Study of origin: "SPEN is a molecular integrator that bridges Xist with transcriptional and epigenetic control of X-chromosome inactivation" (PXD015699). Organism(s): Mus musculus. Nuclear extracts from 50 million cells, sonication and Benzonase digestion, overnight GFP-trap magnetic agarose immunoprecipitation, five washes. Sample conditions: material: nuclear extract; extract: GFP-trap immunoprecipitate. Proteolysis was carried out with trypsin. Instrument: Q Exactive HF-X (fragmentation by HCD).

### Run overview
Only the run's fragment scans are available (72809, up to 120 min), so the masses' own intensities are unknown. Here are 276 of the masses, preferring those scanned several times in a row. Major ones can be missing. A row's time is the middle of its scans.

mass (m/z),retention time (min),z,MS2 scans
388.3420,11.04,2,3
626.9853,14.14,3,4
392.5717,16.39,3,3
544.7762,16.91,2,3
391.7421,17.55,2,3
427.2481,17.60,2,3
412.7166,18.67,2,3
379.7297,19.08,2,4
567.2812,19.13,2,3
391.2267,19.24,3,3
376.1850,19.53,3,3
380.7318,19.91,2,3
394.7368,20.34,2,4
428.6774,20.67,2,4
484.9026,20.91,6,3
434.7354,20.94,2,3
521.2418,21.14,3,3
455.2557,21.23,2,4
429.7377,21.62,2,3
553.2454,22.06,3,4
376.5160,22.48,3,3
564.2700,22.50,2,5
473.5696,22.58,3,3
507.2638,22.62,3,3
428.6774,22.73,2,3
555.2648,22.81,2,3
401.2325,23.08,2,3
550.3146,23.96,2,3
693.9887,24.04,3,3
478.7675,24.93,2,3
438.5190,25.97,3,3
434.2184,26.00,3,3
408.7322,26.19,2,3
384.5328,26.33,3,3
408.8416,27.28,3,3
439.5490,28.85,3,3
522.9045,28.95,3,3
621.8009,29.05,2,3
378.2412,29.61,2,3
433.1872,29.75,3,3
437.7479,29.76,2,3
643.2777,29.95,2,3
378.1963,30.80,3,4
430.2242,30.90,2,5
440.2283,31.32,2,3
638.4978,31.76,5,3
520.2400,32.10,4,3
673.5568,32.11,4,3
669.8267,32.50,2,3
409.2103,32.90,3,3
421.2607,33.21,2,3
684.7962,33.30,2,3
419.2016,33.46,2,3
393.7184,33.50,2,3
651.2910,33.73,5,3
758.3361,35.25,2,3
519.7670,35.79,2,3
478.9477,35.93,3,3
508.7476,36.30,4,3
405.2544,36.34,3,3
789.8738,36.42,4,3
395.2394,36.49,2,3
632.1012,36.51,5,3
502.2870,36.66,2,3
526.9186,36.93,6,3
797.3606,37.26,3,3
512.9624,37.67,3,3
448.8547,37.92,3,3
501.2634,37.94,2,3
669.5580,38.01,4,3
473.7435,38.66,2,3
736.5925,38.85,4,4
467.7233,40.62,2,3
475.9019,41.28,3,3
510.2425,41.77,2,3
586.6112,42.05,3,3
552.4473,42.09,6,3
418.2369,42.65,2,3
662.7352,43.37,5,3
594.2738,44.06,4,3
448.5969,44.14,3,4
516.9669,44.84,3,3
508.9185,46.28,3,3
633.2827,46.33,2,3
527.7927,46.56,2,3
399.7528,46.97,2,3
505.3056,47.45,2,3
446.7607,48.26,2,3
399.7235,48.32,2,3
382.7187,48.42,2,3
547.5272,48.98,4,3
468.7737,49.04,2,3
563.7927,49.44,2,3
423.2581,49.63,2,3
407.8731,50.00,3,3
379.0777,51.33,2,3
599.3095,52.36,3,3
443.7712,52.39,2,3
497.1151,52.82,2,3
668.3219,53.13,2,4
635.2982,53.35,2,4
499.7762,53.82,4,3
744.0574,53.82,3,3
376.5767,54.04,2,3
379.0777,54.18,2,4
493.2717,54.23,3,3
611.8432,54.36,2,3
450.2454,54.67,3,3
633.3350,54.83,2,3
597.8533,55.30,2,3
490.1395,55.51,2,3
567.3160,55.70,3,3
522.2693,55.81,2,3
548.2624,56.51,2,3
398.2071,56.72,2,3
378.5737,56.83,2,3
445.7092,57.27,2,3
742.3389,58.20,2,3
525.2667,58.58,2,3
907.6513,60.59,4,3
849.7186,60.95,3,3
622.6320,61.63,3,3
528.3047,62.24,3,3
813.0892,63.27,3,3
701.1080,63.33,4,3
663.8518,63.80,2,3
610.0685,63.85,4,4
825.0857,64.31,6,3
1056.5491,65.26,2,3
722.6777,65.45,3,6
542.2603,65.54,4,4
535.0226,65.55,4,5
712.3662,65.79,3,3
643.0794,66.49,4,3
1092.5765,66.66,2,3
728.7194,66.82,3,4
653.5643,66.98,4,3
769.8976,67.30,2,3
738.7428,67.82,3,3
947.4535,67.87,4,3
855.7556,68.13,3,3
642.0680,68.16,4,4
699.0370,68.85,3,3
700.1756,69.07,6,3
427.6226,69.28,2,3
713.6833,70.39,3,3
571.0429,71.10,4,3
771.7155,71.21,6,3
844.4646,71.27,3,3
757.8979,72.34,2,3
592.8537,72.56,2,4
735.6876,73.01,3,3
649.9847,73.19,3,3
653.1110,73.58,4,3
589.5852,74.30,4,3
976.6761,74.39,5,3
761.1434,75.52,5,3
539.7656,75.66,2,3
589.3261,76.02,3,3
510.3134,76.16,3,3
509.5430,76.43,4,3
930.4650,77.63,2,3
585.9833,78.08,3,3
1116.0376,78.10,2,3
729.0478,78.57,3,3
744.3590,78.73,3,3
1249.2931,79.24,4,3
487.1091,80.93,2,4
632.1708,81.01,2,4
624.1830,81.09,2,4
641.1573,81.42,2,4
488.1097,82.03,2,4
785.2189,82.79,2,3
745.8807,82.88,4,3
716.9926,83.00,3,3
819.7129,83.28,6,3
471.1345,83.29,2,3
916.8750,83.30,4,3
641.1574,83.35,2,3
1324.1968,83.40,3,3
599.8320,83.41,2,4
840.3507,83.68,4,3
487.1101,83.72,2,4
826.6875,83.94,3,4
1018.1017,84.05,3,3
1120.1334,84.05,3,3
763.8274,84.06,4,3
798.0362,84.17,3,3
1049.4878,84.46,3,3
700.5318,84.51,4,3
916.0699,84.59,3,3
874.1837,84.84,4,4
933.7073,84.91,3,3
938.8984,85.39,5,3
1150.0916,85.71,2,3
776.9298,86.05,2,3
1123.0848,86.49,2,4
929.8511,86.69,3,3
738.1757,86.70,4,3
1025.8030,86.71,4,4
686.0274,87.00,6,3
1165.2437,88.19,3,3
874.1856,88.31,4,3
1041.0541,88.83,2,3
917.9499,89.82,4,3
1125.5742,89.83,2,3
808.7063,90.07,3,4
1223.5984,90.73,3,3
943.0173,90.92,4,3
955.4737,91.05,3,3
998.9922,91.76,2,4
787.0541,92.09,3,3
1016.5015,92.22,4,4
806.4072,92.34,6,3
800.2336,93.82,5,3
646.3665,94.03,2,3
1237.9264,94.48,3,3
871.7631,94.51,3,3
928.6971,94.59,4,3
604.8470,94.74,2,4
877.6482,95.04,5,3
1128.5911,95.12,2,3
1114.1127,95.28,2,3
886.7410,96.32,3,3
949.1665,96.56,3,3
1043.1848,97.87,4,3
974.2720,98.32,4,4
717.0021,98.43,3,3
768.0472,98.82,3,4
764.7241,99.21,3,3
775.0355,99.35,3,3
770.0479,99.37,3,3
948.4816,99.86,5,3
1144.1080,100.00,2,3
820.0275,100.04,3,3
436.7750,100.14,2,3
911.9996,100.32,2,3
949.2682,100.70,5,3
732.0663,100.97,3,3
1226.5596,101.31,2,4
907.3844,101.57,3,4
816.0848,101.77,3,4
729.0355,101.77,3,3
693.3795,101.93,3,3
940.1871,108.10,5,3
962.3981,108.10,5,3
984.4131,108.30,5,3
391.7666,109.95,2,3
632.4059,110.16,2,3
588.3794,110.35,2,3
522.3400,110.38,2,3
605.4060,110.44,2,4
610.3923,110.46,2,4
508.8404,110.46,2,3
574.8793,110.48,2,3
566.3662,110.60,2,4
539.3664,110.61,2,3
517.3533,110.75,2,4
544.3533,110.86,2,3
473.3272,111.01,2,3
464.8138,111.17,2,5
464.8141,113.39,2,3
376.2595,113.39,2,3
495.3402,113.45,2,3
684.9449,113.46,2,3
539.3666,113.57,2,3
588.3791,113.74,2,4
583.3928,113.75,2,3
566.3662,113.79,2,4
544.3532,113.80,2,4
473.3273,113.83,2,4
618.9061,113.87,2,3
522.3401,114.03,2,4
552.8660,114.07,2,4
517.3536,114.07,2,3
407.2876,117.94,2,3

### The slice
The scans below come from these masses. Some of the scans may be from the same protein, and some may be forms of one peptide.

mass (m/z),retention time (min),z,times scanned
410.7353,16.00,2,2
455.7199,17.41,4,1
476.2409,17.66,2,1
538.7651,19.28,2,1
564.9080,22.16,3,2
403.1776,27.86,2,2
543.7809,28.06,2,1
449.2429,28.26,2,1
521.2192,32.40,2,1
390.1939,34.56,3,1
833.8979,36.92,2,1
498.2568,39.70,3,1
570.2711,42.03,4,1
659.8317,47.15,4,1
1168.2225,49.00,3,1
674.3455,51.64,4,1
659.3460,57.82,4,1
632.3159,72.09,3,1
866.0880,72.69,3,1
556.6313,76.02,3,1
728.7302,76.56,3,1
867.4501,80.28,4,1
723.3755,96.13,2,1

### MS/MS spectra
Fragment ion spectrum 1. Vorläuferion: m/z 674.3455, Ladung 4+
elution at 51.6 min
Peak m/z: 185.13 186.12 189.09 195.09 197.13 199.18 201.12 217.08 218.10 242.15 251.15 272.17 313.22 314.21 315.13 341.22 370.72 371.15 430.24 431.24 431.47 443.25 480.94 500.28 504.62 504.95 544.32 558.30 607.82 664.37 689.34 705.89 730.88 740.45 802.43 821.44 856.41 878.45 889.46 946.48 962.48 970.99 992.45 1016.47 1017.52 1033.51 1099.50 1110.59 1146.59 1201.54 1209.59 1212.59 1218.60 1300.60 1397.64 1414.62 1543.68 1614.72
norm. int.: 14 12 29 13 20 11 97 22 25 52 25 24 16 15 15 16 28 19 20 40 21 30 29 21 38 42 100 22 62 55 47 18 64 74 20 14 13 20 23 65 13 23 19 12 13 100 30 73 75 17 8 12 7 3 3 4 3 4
Assignments: b3 242.15, a4 313.22, int. AEN 315.13, b4 341.22, y6++ 370.72, int. PSAD 371.15, y3 431.24, y4 544.32, y13++ 705.89, y6 740.45, y16++ 878.45, y18-NH3++ 962.48, y18++ 970.99, y10 1110.59, y23-NH3++ 1218.60
Top hit: AGLVAENVGQDTEATKPSADPVIQQR (0.90)
From: BCL-6 corepressor (Bcor, Q8CGN4)
Probably mixed in: TVLSGSIMQGTPR (2+, m/z 673.86): b2 201.12, y2 272.17, b3 314.21, y4 430.24, y5 558.30, y6 689.34, y7 802.43, y8 889.46, y9 946.48, y10 1033.51, y11 1146.59

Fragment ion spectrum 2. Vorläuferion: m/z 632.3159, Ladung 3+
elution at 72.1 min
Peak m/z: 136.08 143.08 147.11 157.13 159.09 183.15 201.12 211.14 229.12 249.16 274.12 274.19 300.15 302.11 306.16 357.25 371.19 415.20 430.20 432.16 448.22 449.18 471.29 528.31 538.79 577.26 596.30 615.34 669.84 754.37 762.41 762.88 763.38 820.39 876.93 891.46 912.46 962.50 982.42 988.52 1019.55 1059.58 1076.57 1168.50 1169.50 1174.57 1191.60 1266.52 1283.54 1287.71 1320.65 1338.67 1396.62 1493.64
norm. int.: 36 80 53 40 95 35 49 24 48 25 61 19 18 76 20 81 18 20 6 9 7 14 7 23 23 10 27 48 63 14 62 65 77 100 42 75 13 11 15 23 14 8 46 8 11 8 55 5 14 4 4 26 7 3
Assignments: b2 143.08, y1 147.11, Imm-W 159.09, int. PI-CO 183.15, int. ID-CO 201.12, int. PI 211.14, int. ID 229.12, int. DW-CO 274.12, int. AID 300.15, int. DW 302.11, y3 357.25, b4 371.19, int. IDW 415.20, int. FDGK 448.22, int. DWF 449.18, y4 471.29, y5 528.31, y10++ 538.79, y11++ 596.30, y6 615.34, y12++ 669.84, y13-NH3++ 754.37, y7 762.41, y13++ 762.88, y13++ isotope 763.38, y14++ 820.39, y15++ 876.93, y8 891.46, y16++ 912.46, y9 1019.55, y10 1076.57, y11-NH3 1174.57, y11 1191.60, y12-H2O 1320.65, y12 1338.67
Top hit: AAIDWFDGKEFSGNPIK (0.99)
From: RNA-binding protein FUS (Fus, P56959)

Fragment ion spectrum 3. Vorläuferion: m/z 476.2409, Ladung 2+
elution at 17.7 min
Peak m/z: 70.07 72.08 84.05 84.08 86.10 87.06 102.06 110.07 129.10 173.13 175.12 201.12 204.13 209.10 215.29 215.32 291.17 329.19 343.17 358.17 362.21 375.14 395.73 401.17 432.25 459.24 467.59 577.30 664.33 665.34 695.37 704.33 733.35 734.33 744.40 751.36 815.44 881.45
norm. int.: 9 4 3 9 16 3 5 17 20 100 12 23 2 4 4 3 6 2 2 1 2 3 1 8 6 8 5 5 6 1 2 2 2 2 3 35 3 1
Assignments: Imm-K-NH3 84.08, Imm-L/I 86.10, Imm-N 87.06, y1-H2O 129.10, a2 173.13, b2 201.12, y2 204.13, y3 291.17, y4 362.21, y6 577.30, y7 664.33, y8-H2O 733.35, y8-NH3 734.33, y8 751.36
Top hit: SLSSTNASGK (0.99)
From: BCL-6 corepressor (Bcor, Q8CGN4)

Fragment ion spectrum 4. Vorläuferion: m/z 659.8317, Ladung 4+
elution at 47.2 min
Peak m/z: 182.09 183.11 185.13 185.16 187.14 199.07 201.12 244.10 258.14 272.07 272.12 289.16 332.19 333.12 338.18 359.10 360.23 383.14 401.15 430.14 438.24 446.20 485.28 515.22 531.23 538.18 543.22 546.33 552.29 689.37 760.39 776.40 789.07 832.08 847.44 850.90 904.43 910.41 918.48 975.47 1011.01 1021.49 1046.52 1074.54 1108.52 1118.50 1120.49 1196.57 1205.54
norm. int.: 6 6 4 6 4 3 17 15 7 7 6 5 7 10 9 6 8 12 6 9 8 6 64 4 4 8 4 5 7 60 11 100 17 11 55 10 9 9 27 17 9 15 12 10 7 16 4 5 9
Assignments: y2-NH3 258.14, b3 272.12, y3 438.24, y13++ 776.40, y21+++ 789.07, y22+++ 832.08, y7 910.41, y17++ 1011.01, y8-NH3 1021.49, y18++ 1046.52, y10 1196.57
Top hit: AAESSVAPSREELLGTKEVEDYQK (0.90)
From: Small ribosomal subunit protein mS35 (Mrps35, Q8BJZ4)

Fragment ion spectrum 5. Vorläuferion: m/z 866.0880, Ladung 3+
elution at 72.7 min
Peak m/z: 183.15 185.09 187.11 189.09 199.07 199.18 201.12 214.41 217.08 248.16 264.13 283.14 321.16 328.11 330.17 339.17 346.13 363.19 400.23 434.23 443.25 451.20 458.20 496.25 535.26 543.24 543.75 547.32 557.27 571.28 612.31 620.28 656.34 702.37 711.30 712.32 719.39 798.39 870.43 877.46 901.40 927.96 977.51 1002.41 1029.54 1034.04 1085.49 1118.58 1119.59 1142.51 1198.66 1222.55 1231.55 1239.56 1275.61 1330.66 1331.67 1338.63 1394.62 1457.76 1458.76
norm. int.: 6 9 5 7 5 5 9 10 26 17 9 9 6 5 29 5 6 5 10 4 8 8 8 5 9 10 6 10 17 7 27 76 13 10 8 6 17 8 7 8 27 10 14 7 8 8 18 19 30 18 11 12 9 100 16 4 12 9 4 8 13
Assignments: int. PS 185.09, y2-NH3 187.11, a2 189.09, b2-H2O 199.07, int. IS 201.12, b2 217.08, b3 330.17, int. PGPS 339.17, b4 443.25, y8++ 451.20, int. PSSW 458.20, y10++ 543.24, int. PSSWV 557.27, y12++ 620.28, int. PSSWVV 656.34, b7 702.37, y8 901.40, y10 1085.49, y11 1142.51, y12 1239.56, y13 1338.63
Top hit: SEIISTAPSSWVVPGPSPNEENNGK (0.90)
From: BCL-6 corepressor (Bcor, Q8CGN4)
Probably mixed in: QYPANQGQDVEYLVTGTHPYPAGPGVALTADTK (4+, m/z 865.43): y2 248.16, y3 363.19, y4 434.23, y7 719.39, y15 1457.76

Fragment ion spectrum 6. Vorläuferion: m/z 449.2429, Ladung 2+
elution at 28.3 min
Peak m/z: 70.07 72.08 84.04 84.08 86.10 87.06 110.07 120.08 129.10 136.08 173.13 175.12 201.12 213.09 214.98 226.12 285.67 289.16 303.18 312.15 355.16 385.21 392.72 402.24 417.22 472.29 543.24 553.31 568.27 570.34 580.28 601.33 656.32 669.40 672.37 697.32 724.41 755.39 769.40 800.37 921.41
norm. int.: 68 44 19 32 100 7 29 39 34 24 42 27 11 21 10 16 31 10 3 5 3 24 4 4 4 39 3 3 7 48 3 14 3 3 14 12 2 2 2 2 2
Assignments: Imm-P 70.07, Imm-E-H2O 84.04, Imm-L/I 86.10, y1 175.12, b3 226.12, int. GPAE 355.16, y7++ 385.21, y4 472.29, y5 601.33, y6 672.37
Top hit: AGPAEPLSR (0.99)
From: Microtubule cross-linking factor 1 (Mtcl1, Q3UHU5)

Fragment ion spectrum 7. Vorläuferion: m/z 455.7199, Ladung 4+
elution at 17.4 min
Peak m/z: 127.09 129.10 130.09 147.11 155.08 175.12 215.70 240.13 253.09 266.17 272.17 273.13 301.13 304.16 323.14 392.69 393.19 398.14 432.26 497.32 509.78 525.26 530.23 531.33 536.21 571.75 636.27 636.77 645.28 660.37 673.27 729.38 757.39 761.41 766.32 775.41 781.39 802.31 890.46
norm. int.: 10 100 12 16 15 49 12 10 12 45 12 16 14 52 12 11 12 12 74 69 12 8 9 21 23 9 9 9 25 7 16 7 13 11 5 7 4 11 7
Assignments: a2 155.08, y1 175.12, int. HD 253.09, y4++ 266.17, y2 304.16, y3 432.26, y8++ 509.78, b9++ 530.23, y4 531.33, b5 536.21, b10-H2O++ 571.75, b11-H2O++ 636.27, b11-NH3++ 636.77, b11++ 645.28, y5 660.37, b6 673.27, y6 761.41, b7 802.31, y7 890.46
Top hit: (pyro)-QATHDHEKETEVKER (0.99)
From: High mobility group protein 20A (Hmg20a, Q9DC33)

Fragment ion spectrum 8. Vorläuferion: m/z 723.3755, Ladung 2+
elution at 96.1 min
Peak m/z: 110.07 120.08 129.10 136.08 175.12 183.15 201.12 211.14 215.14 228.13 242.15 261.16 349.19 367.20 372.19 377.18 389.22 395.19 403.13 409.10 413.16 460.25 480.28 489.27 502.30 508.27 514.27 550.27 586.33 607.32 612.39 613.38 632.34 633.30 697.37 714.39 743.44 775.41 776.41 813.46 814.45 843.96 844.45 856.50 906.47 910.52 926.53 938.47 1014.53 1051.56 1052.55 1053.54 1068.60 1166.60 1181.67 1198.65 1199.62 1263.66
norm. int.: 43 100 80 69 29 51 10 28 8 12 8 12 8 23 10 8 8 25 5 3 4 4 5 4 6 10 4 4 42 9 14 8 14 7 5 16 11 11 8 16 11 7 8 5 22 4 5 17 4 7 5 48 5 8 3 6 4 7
Assignments: y1-H2O 129.10, Imm-Y 136.08, y2 261.16, a4 367.20, y3-NH3 372.19, b4-H2O 377.18, y3 389.22, b4 395.19, a5 480.28, y4 502.30, b5 508.27, y6 775.41, y7 938.47, y8 1051.56
Top hit: (pyro)-QPSVIYSWIQNK (0.99)
From: Nucleoporin NDC1 (Ndc1, Q8VCB1)

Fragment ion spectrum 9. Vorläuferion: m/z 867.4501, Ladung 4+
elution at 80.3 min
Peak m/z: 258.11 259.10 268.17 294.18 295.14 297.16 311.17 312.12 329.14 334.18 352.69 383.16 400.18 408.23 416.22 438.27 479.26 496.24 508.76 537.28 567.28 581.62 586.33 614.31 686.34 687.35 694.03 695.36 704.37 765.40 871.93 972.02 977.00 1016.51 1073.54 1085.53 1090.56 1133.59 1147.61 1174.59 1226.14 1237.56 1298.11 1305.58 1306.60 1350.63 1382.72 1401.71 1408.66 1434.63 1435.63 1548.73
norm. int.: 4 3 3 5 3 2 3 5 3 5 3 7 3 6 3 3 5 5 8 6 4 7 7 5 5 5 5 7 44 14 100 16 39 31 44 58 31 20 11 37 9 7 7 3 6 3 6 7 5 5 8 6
Assignments: int. SGN 259.10, y2 294.18, int. PQA 297.16, b3-H2O 312.12, y6++ 352.69, y3 408.23, int. NPLL 438.27, y4 479.26, y9++ 508.76, y10++ 537.28, b15+++ 581.62, b11++ 686.34, y6-NH3 687.35, y6 704.37, b15++ 871.93, b17++ 977.00, y9 1016.51, y10 1073.54, b19++ 1090.56, y11 1174.59, b22++ 1226.14, y13 1401.71
Top hit: AEEERIRMENILSGNPLLNLTGPSQPQANFK (0.90)
From: Spliceosome-associated protein CWC15 homolog (Cwc15, Q9JHS9)

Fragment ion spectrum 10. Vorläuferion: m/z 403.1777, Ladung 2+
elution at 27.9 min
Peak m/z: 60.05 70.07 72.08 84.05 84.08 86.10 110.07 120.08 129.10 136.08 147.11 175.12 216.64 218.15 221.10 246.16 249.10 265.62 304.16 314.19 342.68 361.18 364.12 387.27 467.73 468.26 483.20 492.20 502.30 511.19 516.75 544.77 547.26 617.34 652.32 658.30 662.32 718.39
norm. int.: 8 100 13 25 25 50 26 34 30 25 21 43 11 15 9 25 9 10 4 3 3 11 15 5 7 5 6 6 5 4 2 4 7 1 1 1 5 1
Assignments: no assignments
Top hit: unknown

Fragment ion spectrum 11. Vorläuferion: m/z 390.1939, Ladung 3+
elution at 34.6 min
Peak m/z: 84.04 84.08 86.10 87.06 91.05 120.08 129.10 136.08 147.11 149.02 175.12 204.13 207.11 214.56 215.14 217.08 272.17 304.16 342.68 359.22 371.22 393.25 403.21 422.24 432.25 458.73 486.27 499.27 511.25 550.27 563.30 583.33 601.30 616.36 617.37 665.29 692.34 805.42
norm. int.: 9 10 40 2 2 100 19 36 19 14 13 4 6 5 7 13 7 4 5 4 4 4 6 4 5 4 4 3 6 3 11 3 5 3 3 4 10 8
Assignments: Imm-E-H2O 84.04, Imm-K-NH3 84.08, Imm-L/I 86.10, Imm-F 120.08, y1 175.12, a2 207.11, int. SE 217.08, y2 304.16, y6++ 403.21, y3 432.25, y7-H2O++ 458.73, y8++ 511.25, y4 563.30, y5 692.34, y6 805.42
Top hit: FSELEMKER (0.99)
From: BCL-6 corepressor (Bcor, Q8CGN4)

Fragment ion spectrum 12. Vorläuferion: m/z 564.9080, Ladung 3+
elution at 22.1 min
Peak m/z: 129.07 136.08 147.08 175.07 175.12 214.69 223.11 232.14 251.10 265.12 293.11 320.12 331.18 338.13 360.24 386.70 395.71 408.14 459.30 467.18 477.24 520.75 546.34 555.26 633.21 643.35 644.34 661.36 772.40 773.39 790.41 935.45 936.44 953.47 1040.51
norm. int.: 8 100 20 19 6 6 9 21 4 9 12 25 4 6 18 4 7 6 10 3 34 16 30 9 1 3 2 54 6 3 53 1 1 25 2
Assignments: no assignments
Top hit: unknown

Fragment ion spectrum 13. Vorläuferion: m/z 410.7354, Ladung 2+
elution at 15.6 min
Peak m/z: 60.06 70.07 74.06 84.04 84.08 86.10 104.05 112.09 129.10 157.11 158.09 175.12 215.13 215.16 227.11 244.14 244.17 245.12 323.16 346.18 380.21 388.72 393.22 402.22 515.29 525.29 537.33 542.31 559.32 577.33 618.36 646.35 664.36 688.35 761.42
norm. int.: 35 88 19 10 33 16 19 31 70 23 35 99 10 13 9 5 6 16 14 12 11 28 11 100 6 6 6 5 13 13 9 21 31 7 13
Assignments: Imm-T 74.06, Imm-L/I 86.10, Imm-R-NH3 112.09, y1-H2O 157.11, y1-NH3 158.09, y1 175.12, b2-NH3 227.11, b2 244.14, y2-NH3 245.12, precursor-NH3++ 402.22, b5 559.32, y5 577.33, a6 618.36, b6 646.35, y6 664.36
Top hit: RSTITSR (0.95)
From: Histone H2B type 1-C/E/G (H2bc4, Q6ZWY9) (or a close relative)

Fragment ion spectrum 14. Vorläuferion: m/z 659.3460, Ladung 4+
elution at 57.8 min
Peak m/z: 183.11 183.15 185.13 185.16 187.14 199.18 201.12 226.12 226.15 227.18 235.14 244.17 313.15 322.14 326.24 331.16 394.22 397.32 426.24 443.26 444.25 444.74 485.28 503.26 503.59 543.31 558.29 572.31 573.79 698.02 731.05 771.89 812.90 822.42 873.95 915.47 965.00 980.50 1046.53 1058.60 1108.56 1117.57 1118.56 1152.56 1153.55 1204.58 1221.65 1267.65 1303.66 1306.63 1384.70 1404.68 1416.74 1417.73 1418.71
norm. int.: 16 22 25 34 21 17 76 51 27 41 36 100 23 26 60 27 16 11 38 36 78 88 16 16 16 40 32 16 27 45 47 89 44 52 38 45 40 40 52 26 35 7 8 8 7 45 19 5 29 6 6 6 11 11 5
Assignments: int. LL-CO 199.18, int. GAP 226.12, y2-H2O 226.15, int. LL 227.18, y2 244.17, b3-H2O 313.15, b3 331.16, y8++ 394.22, b4-H2O 426.24, y5 443.26, b4 444.25, y9++ 444.74, b5 543.31, y6 558.29, y16+++ 572.31, y19+++ 698.02, y20+++ 731.05, b15++ 873.95, y17++ 915.47, y18++ 965.00, y19++ 1046.53
Top hit: SDKLVYVDLLREEADTKTDAGAPK (0.90)
From: BCL-6 corepressor (Bcor, Q8CGN4)

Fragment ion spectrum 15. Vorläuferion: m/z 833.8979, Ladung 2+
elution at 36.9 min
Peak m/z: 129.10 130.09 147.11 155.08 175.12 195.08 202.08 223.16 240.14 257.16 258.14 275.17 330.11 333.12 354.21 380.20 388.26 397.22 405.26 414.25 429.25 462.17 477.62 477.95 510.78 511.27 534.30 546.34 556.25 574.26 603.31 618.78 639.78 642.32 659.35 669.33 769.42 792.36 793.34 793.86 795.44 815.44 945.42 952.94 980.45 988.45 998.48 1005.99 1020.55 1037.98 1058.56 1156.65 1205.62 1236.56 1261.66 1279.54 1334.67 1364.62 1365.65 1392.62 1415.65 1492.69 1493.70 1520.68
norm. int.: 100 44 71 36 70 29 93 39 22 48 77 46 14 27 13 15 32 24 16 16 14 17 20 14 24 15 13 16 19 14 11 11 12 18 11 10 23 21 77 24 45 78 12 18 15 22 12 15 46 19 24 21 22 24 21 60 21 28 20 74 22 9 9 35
Assignments: y1-H2O 129.10, y1-NH3 130.09, y1 147.11, b2 202.08, y2-H2O 257.16, y2-NH3 258.14, y2 275.17, b3 333.12, y3 388.26, b4 462.17, y9 1058.56, y10 1205.62, b11 1279.54, y11 1334.67, b12 1392.62, a13 1492.69, a13 isotope 1493.70, b13 1520.68
Top hit: SNMEFEERNAALQK (0.99)
From: High mobility group protein 20A (Hmg20a, Q9DC33)

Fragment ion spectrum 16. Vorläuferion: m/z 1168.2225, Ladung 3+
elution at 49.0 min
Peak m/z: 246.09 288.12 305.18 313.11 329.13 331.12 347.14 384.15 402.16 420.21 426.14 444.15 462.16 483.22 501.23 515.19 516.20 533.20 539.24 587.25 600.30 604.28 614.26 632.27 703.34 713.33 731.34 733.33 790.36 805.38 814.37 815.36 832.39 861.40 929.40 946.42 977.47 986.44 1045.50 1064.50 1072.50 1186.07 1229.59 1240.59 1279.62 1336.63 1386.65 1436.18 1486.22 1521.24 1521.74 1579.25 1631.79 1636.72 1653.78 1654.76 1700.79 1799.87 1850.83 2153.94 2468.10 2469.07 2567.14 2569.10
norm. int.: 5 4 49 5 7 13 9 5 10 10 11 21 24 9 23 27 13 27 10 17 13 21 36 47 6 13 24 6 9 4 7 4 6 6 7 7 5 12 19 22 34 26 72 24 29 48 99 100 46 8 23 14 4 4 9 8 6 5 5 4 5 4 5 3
Assignments: b3 246.09, int. TDA 288.12, y3 305.18, b4-H2O 329.13, int. GGTD 331.12, b4 347.14, y4 420.21, b5-H2O 444.15, b5 462.16, b6-H2O 515.19, b6 533.20, a7 604.28, b7-H2O 614.26, b7 632.27, a8 703.34, b8-H2O 713.33, b8 731.34, y8 790.36, b9-H2O 814.37, b9 832.39, y9 861.40, b10-NH3 929.40, b10 946.42, y21++ 977.47, b11 1045.50, y23++ 1064.50, y11 1072.50, y26++ 1186.07, y27++ 1229.59, y13 1240.59, y30++ 1386.65, y31++ 1436.18, y33++ 1521.24, y33++ isotope 1521.74, b18 1636.72, y18 1653.78
Top hit: MGGTDAVVTNVSGSVSSSGRPASASPAPNANANADGTK (0.99)
From: BCL-6 corepressor (Bcor, Q8CGN4)

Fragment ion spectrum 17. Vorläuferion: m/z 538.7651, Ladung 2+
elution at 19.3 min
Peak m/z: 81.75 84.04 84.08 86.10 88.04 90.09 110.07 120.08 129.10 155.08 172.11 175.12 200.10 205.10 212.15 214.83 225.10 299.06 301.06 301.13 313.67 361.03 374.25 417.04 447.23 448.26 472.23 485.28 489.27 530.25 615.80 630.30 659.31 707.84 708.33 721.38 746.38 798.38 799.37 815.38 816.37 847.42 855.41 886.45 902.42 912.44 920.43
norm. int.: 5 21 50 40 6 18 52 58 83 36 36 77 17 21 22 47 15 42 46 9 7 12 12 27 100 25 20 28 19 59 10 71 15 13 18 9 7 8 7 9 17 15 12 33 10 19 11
Assignments: Imm-Q-NH3 84.04, Imm-D 88.04, Imm-F 120.08, y1 175.12, b2 205.10, y4 447.23, precursor-NH3++ 530.25, b6 630.30, b8 815.38, y8-NH3 855.41, b9 902.42, y9-NH3 912.44
Top hit: FGGPRDQGSR (0.65) or none of these (0.35)
From: RNA-binding protein FUS (Fus, P56959), if the peptide is right

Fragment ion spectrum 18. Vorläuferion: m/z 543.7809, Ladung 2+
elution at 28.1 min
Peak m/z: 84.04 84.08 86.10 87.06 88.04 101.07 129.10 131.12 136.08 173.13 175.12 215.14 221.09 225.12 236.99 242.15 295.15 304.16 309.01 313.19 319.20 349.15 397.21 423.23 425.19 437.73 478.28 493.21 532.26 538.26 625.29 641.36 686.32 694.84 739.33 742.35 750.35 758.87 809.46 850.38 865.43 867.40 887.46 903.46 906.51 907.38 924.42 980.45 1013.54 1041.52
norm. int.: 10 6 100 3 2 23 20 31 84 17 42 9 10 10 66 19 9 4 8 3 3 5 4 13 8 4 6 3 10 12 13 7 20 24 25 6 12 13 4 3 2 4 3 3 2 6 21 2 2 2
Assignments: Imm-E-H2O 84.04, Imm-L/I 86.10, Imm-N 87.06, a1 101.07, y1 175.12, y2 304.16, b3 313.19, b4-H2O 423.23, b5-NH3 538.26, y7 887.46
Top hit: QALQNEVER (0.95)
From: Microtubule cross-linking factor 1 (Mtcl1, Q3UHU5)
Probably mixed in: YGQNSDFTR (2+, m/z 544.24): b2 221.09, b3 349.15, y5 625.29, y6 739.33, y7 867.40, y8 924.42

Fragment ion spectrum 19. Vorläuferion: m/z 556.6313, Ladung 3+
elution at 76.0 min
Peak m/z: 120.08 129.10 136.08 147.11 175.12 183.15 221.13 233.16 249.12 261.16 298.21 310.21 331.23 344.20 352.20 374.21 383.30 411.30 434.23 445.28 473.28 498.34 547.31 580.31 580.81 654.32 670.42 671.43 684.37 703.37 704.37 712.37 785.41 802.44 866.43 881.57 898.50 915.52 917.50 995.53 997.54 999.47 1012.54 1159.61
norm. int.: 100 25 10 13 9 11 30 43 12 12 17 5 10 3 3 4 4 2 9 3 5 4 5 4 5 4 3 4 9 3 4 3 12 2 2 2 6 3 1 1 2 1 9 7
Assignments: Imm-F 120.08, y1-H2O 129.10, y1 147.11, int. TF-CO 221.13, a2 233.16, int. TF 249.12, b2 261.16, b3-H2O 344.20, int. LTH 352.20, y4 434.23, y5 547.31, y10++ 580.31, y6 684.37, y12++ 704.37, y7 785.41, y8 898.50, y9-NH3 995.53, y9 1012.54, y10 1159.61
Top hit: FLTFFNLTHISAEK (0.99)
From: Genetic suppressor element 1 (Gse1, Q3U3C9)

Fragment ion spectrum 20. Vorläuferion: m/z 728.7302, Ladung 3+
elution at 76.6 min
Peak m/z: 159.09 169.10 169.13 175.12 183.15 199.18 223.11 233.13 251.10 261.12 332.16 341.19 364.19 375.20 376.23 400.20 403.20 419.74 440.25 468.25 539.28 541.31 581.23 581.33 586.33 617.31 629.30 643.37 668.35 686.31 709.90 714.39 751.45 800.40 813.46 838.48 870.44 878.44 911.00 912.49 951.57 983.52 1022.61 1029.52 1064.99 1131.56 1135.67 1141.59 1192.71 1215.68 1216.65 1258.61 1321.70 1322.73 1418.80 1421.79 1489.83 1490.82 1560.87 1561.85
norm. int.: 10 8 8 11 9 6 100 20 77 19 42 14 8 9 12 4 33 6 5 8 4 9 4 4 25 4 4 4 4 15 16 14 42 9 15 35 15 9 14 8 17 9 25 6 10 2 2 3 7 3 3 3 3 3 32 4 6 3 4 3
Assignments: int. AP 169.10, a2 223.11, int. PY-CO 233.13, b2 251.10, int. PY 261.12, int. PYA 332.16, y3 341.19, b3 364.19, y7++ 376.23, int. PYAA 403.20, y8++ 419.74, int. PEGIA 468.25, y5 541.31, int. PEGIAL 581.33, int. PYAAPE 629.30, y14++ 709.90, y7 751.45, y8 838.48, y18++ 911.00, y9 951.57, y10 1022.61, y11 1135.67, y12 1192.71, y14 1418.80, y15 1489.83, y16 1560.87
Top hit: SYLPYAAPEGIALSPLSLHGK (0.99)
From: BCL-6 corepressor (Bcor, Q8CGN4)

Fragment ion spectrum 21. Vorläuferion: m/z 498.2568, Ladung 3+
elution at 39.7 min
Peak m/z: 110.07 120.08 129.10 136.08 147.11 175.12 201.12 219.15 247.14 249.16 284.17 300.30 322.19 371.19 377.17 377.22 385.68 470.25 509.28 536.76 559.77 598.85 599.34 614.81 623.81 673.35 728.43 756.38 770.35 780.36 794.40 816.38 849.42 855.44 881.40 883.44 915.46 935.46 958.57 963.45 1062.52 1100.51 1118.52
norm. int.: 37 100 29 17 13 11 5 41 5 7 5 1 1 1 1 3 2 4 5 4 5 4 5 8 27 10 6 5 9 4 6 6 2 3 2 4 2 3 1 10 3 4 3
Assignments: Imm-H 110.07, Imm-F 120.08, y1-H2O 129.10, y1 147.11, a2 219.15, b2 247.14, y2 284.17, y8++ 509.28, y10-H2O++ 614.81, y10++ 623.81, y11++ 673.35, b9 1062.52
Top hit: FVNDTLRSEFHK (0.99)
From: Spliceosome-associated protein CWC15 homolog (Cwc15, Q9JHS9)

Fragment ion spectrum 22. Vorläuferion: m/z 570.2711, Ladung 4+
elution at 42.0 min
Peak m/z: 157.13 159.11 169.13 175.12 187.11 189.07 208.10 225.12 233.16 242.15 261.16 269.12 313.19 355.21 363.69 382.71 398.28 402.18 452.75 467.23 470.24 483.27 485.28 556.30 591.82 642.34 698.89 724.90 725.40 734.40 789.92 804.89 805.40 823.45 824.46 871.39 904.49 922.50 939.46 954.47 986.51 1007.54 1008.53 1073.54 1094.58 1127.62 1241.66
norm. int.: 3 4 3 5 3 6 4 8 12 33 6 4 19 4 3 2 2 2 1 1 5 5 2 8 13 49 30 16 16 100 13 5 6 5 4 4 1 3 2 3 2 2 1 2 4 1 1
Assignments: b2 189.07, y6++ 363.69, b4 402.18, y14++ 804.89, y14++ isotope 805.40, y7 823.45, y8 986.51, y9 1073.54
Top hit: MGVNPGNPVDSHSYPHIQNSK (0.90)
From: BCL-6 corepressor (Bcor, Q8CGN4)

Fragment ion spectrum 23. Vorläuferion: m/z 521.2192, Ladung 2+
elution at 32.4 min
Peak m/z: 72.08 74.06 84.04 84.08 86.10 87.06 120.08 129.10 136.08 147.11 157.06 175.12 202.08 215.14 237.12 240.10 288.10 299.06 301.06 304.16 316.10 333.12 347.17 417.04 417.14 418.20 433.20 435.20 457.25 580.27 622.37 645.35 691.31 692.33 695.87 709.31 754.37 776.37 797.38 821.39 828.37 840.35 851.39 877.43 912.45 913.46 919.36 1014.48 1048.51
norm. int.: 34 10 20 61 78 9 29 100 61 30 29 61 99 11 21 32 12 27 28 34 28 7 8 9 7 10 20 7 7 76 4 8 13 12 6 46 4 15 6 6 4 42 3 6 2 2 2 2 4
Against scan 15, the neutral mass is about 625.36 Da lighter. Recurring here: that scan's b2 and b3. Moved by the same mass: that scan's y9 to 433.20 (y3 here), y10 to 580.27 (y4 here), y11 to 709.31 (y5 here).
Assignments: Imm-E-H2O 84.04, Imm-N 87.06, Imm-F 120.08, y1 175.12, b2 202.08, y2 304.16, b3-NH3 316.10, b3 333.12, y3 433.20, y4 580.27, y5-H2O 691.31, y5 709.31, y6 840.35
Top hit: SNMEFEER (0.99)
From: High mobility group protein 20A (Hmg20a, Q9DC33)

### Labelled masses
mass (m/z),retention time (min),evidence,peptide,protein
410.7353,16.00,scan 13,RSTITSR,H2bc4 (or a close relative)
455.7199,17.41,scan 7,(pyro)-QATHDHEKETEVKER,Hmg20a
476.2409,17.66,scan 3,SLSSTNASGK,Bcor
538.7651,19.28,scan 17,FGGPRDQGSR (uncertain),"Fus, if the peptide is right"
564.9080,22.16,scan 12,unknown,-
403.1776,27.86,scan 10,unknown,-
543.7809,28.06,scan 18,QALQNEVER,Mtcl1
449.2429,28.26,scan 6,AGPAEPLSR,Mtcl1
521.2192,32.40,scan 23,SNMEFEER,Hmg20a
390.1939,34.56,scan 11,FSELEMKER,Bcor
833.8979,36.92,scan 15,SNMEFEERNAALQK,Hmg20a
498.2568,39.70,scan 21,FVNDTLRSEFHK,Cwc15
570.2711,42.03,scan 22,MGVNPGNPVDSHSYPHIQNSK,Bcor
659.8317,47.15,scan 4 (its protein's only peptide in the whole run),AAESSVAPSREELLGTKEVEDYQK,Mrps35 (rests on one peptide)
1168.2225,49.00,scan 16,MGGTDAVVTNVSGSVSSSGRPASASPAPNANANADGTK,Bcor
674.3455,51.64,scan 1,AGLVAENVGQDTEATKPSADPVIQQR,Bcor
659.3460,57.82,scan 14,SDKLVYVDLLREEADTKTDAGAPK,Bcor
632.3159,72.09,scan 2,AAIDWFDGKEFSGNPIK,Fus
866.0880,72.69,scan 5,SEIISTAPSSWVVPGPSPNEENNGK,Bcor
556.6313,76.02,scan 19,FLTFFNLTHISAEK,Gse1
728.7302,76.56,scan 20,SYLPYAAPEGIALSPLSLHGK,Bcor
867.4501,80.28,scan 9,AEEERIRMENILSGNPLLNLTGPSQPQANFK,Cwc15
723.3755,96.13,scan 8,(pyro)-QPSVIYSWIQNK,Ndc1

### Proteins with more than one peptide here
- Scans 1, 3, 5, 11, 14, 16, 20 and 22: 8 peptides of BCL-6 corepressor (Bcor, Q8CGN4). These scans cover residues 291-311, 499-523, 547-584, 657-677, 801-850, 1028-1036 and 1298-1307 of its 1759 residues.
- Scans 6 and 18: 2 peptides of Microtubule cross-linking factor 1 (Mtcl1, Q3UHU5). These scans cover residues 132-140 and 460-468 of its 1945 residues.
- Scans 7, 15 and 23: 3 peptides of High mobility group protein 20A (Hmg20a, Q9DC33). These scans cover residues 198-212 and 241-254 of its 346 residues.
- Scans 9 and 21: 2 peptides of Spliceosome-associated protein CWC15 homolog (Cwc15, Q9JHS9). These scans cover residues 153-183 and 210-221 of its 229 residues.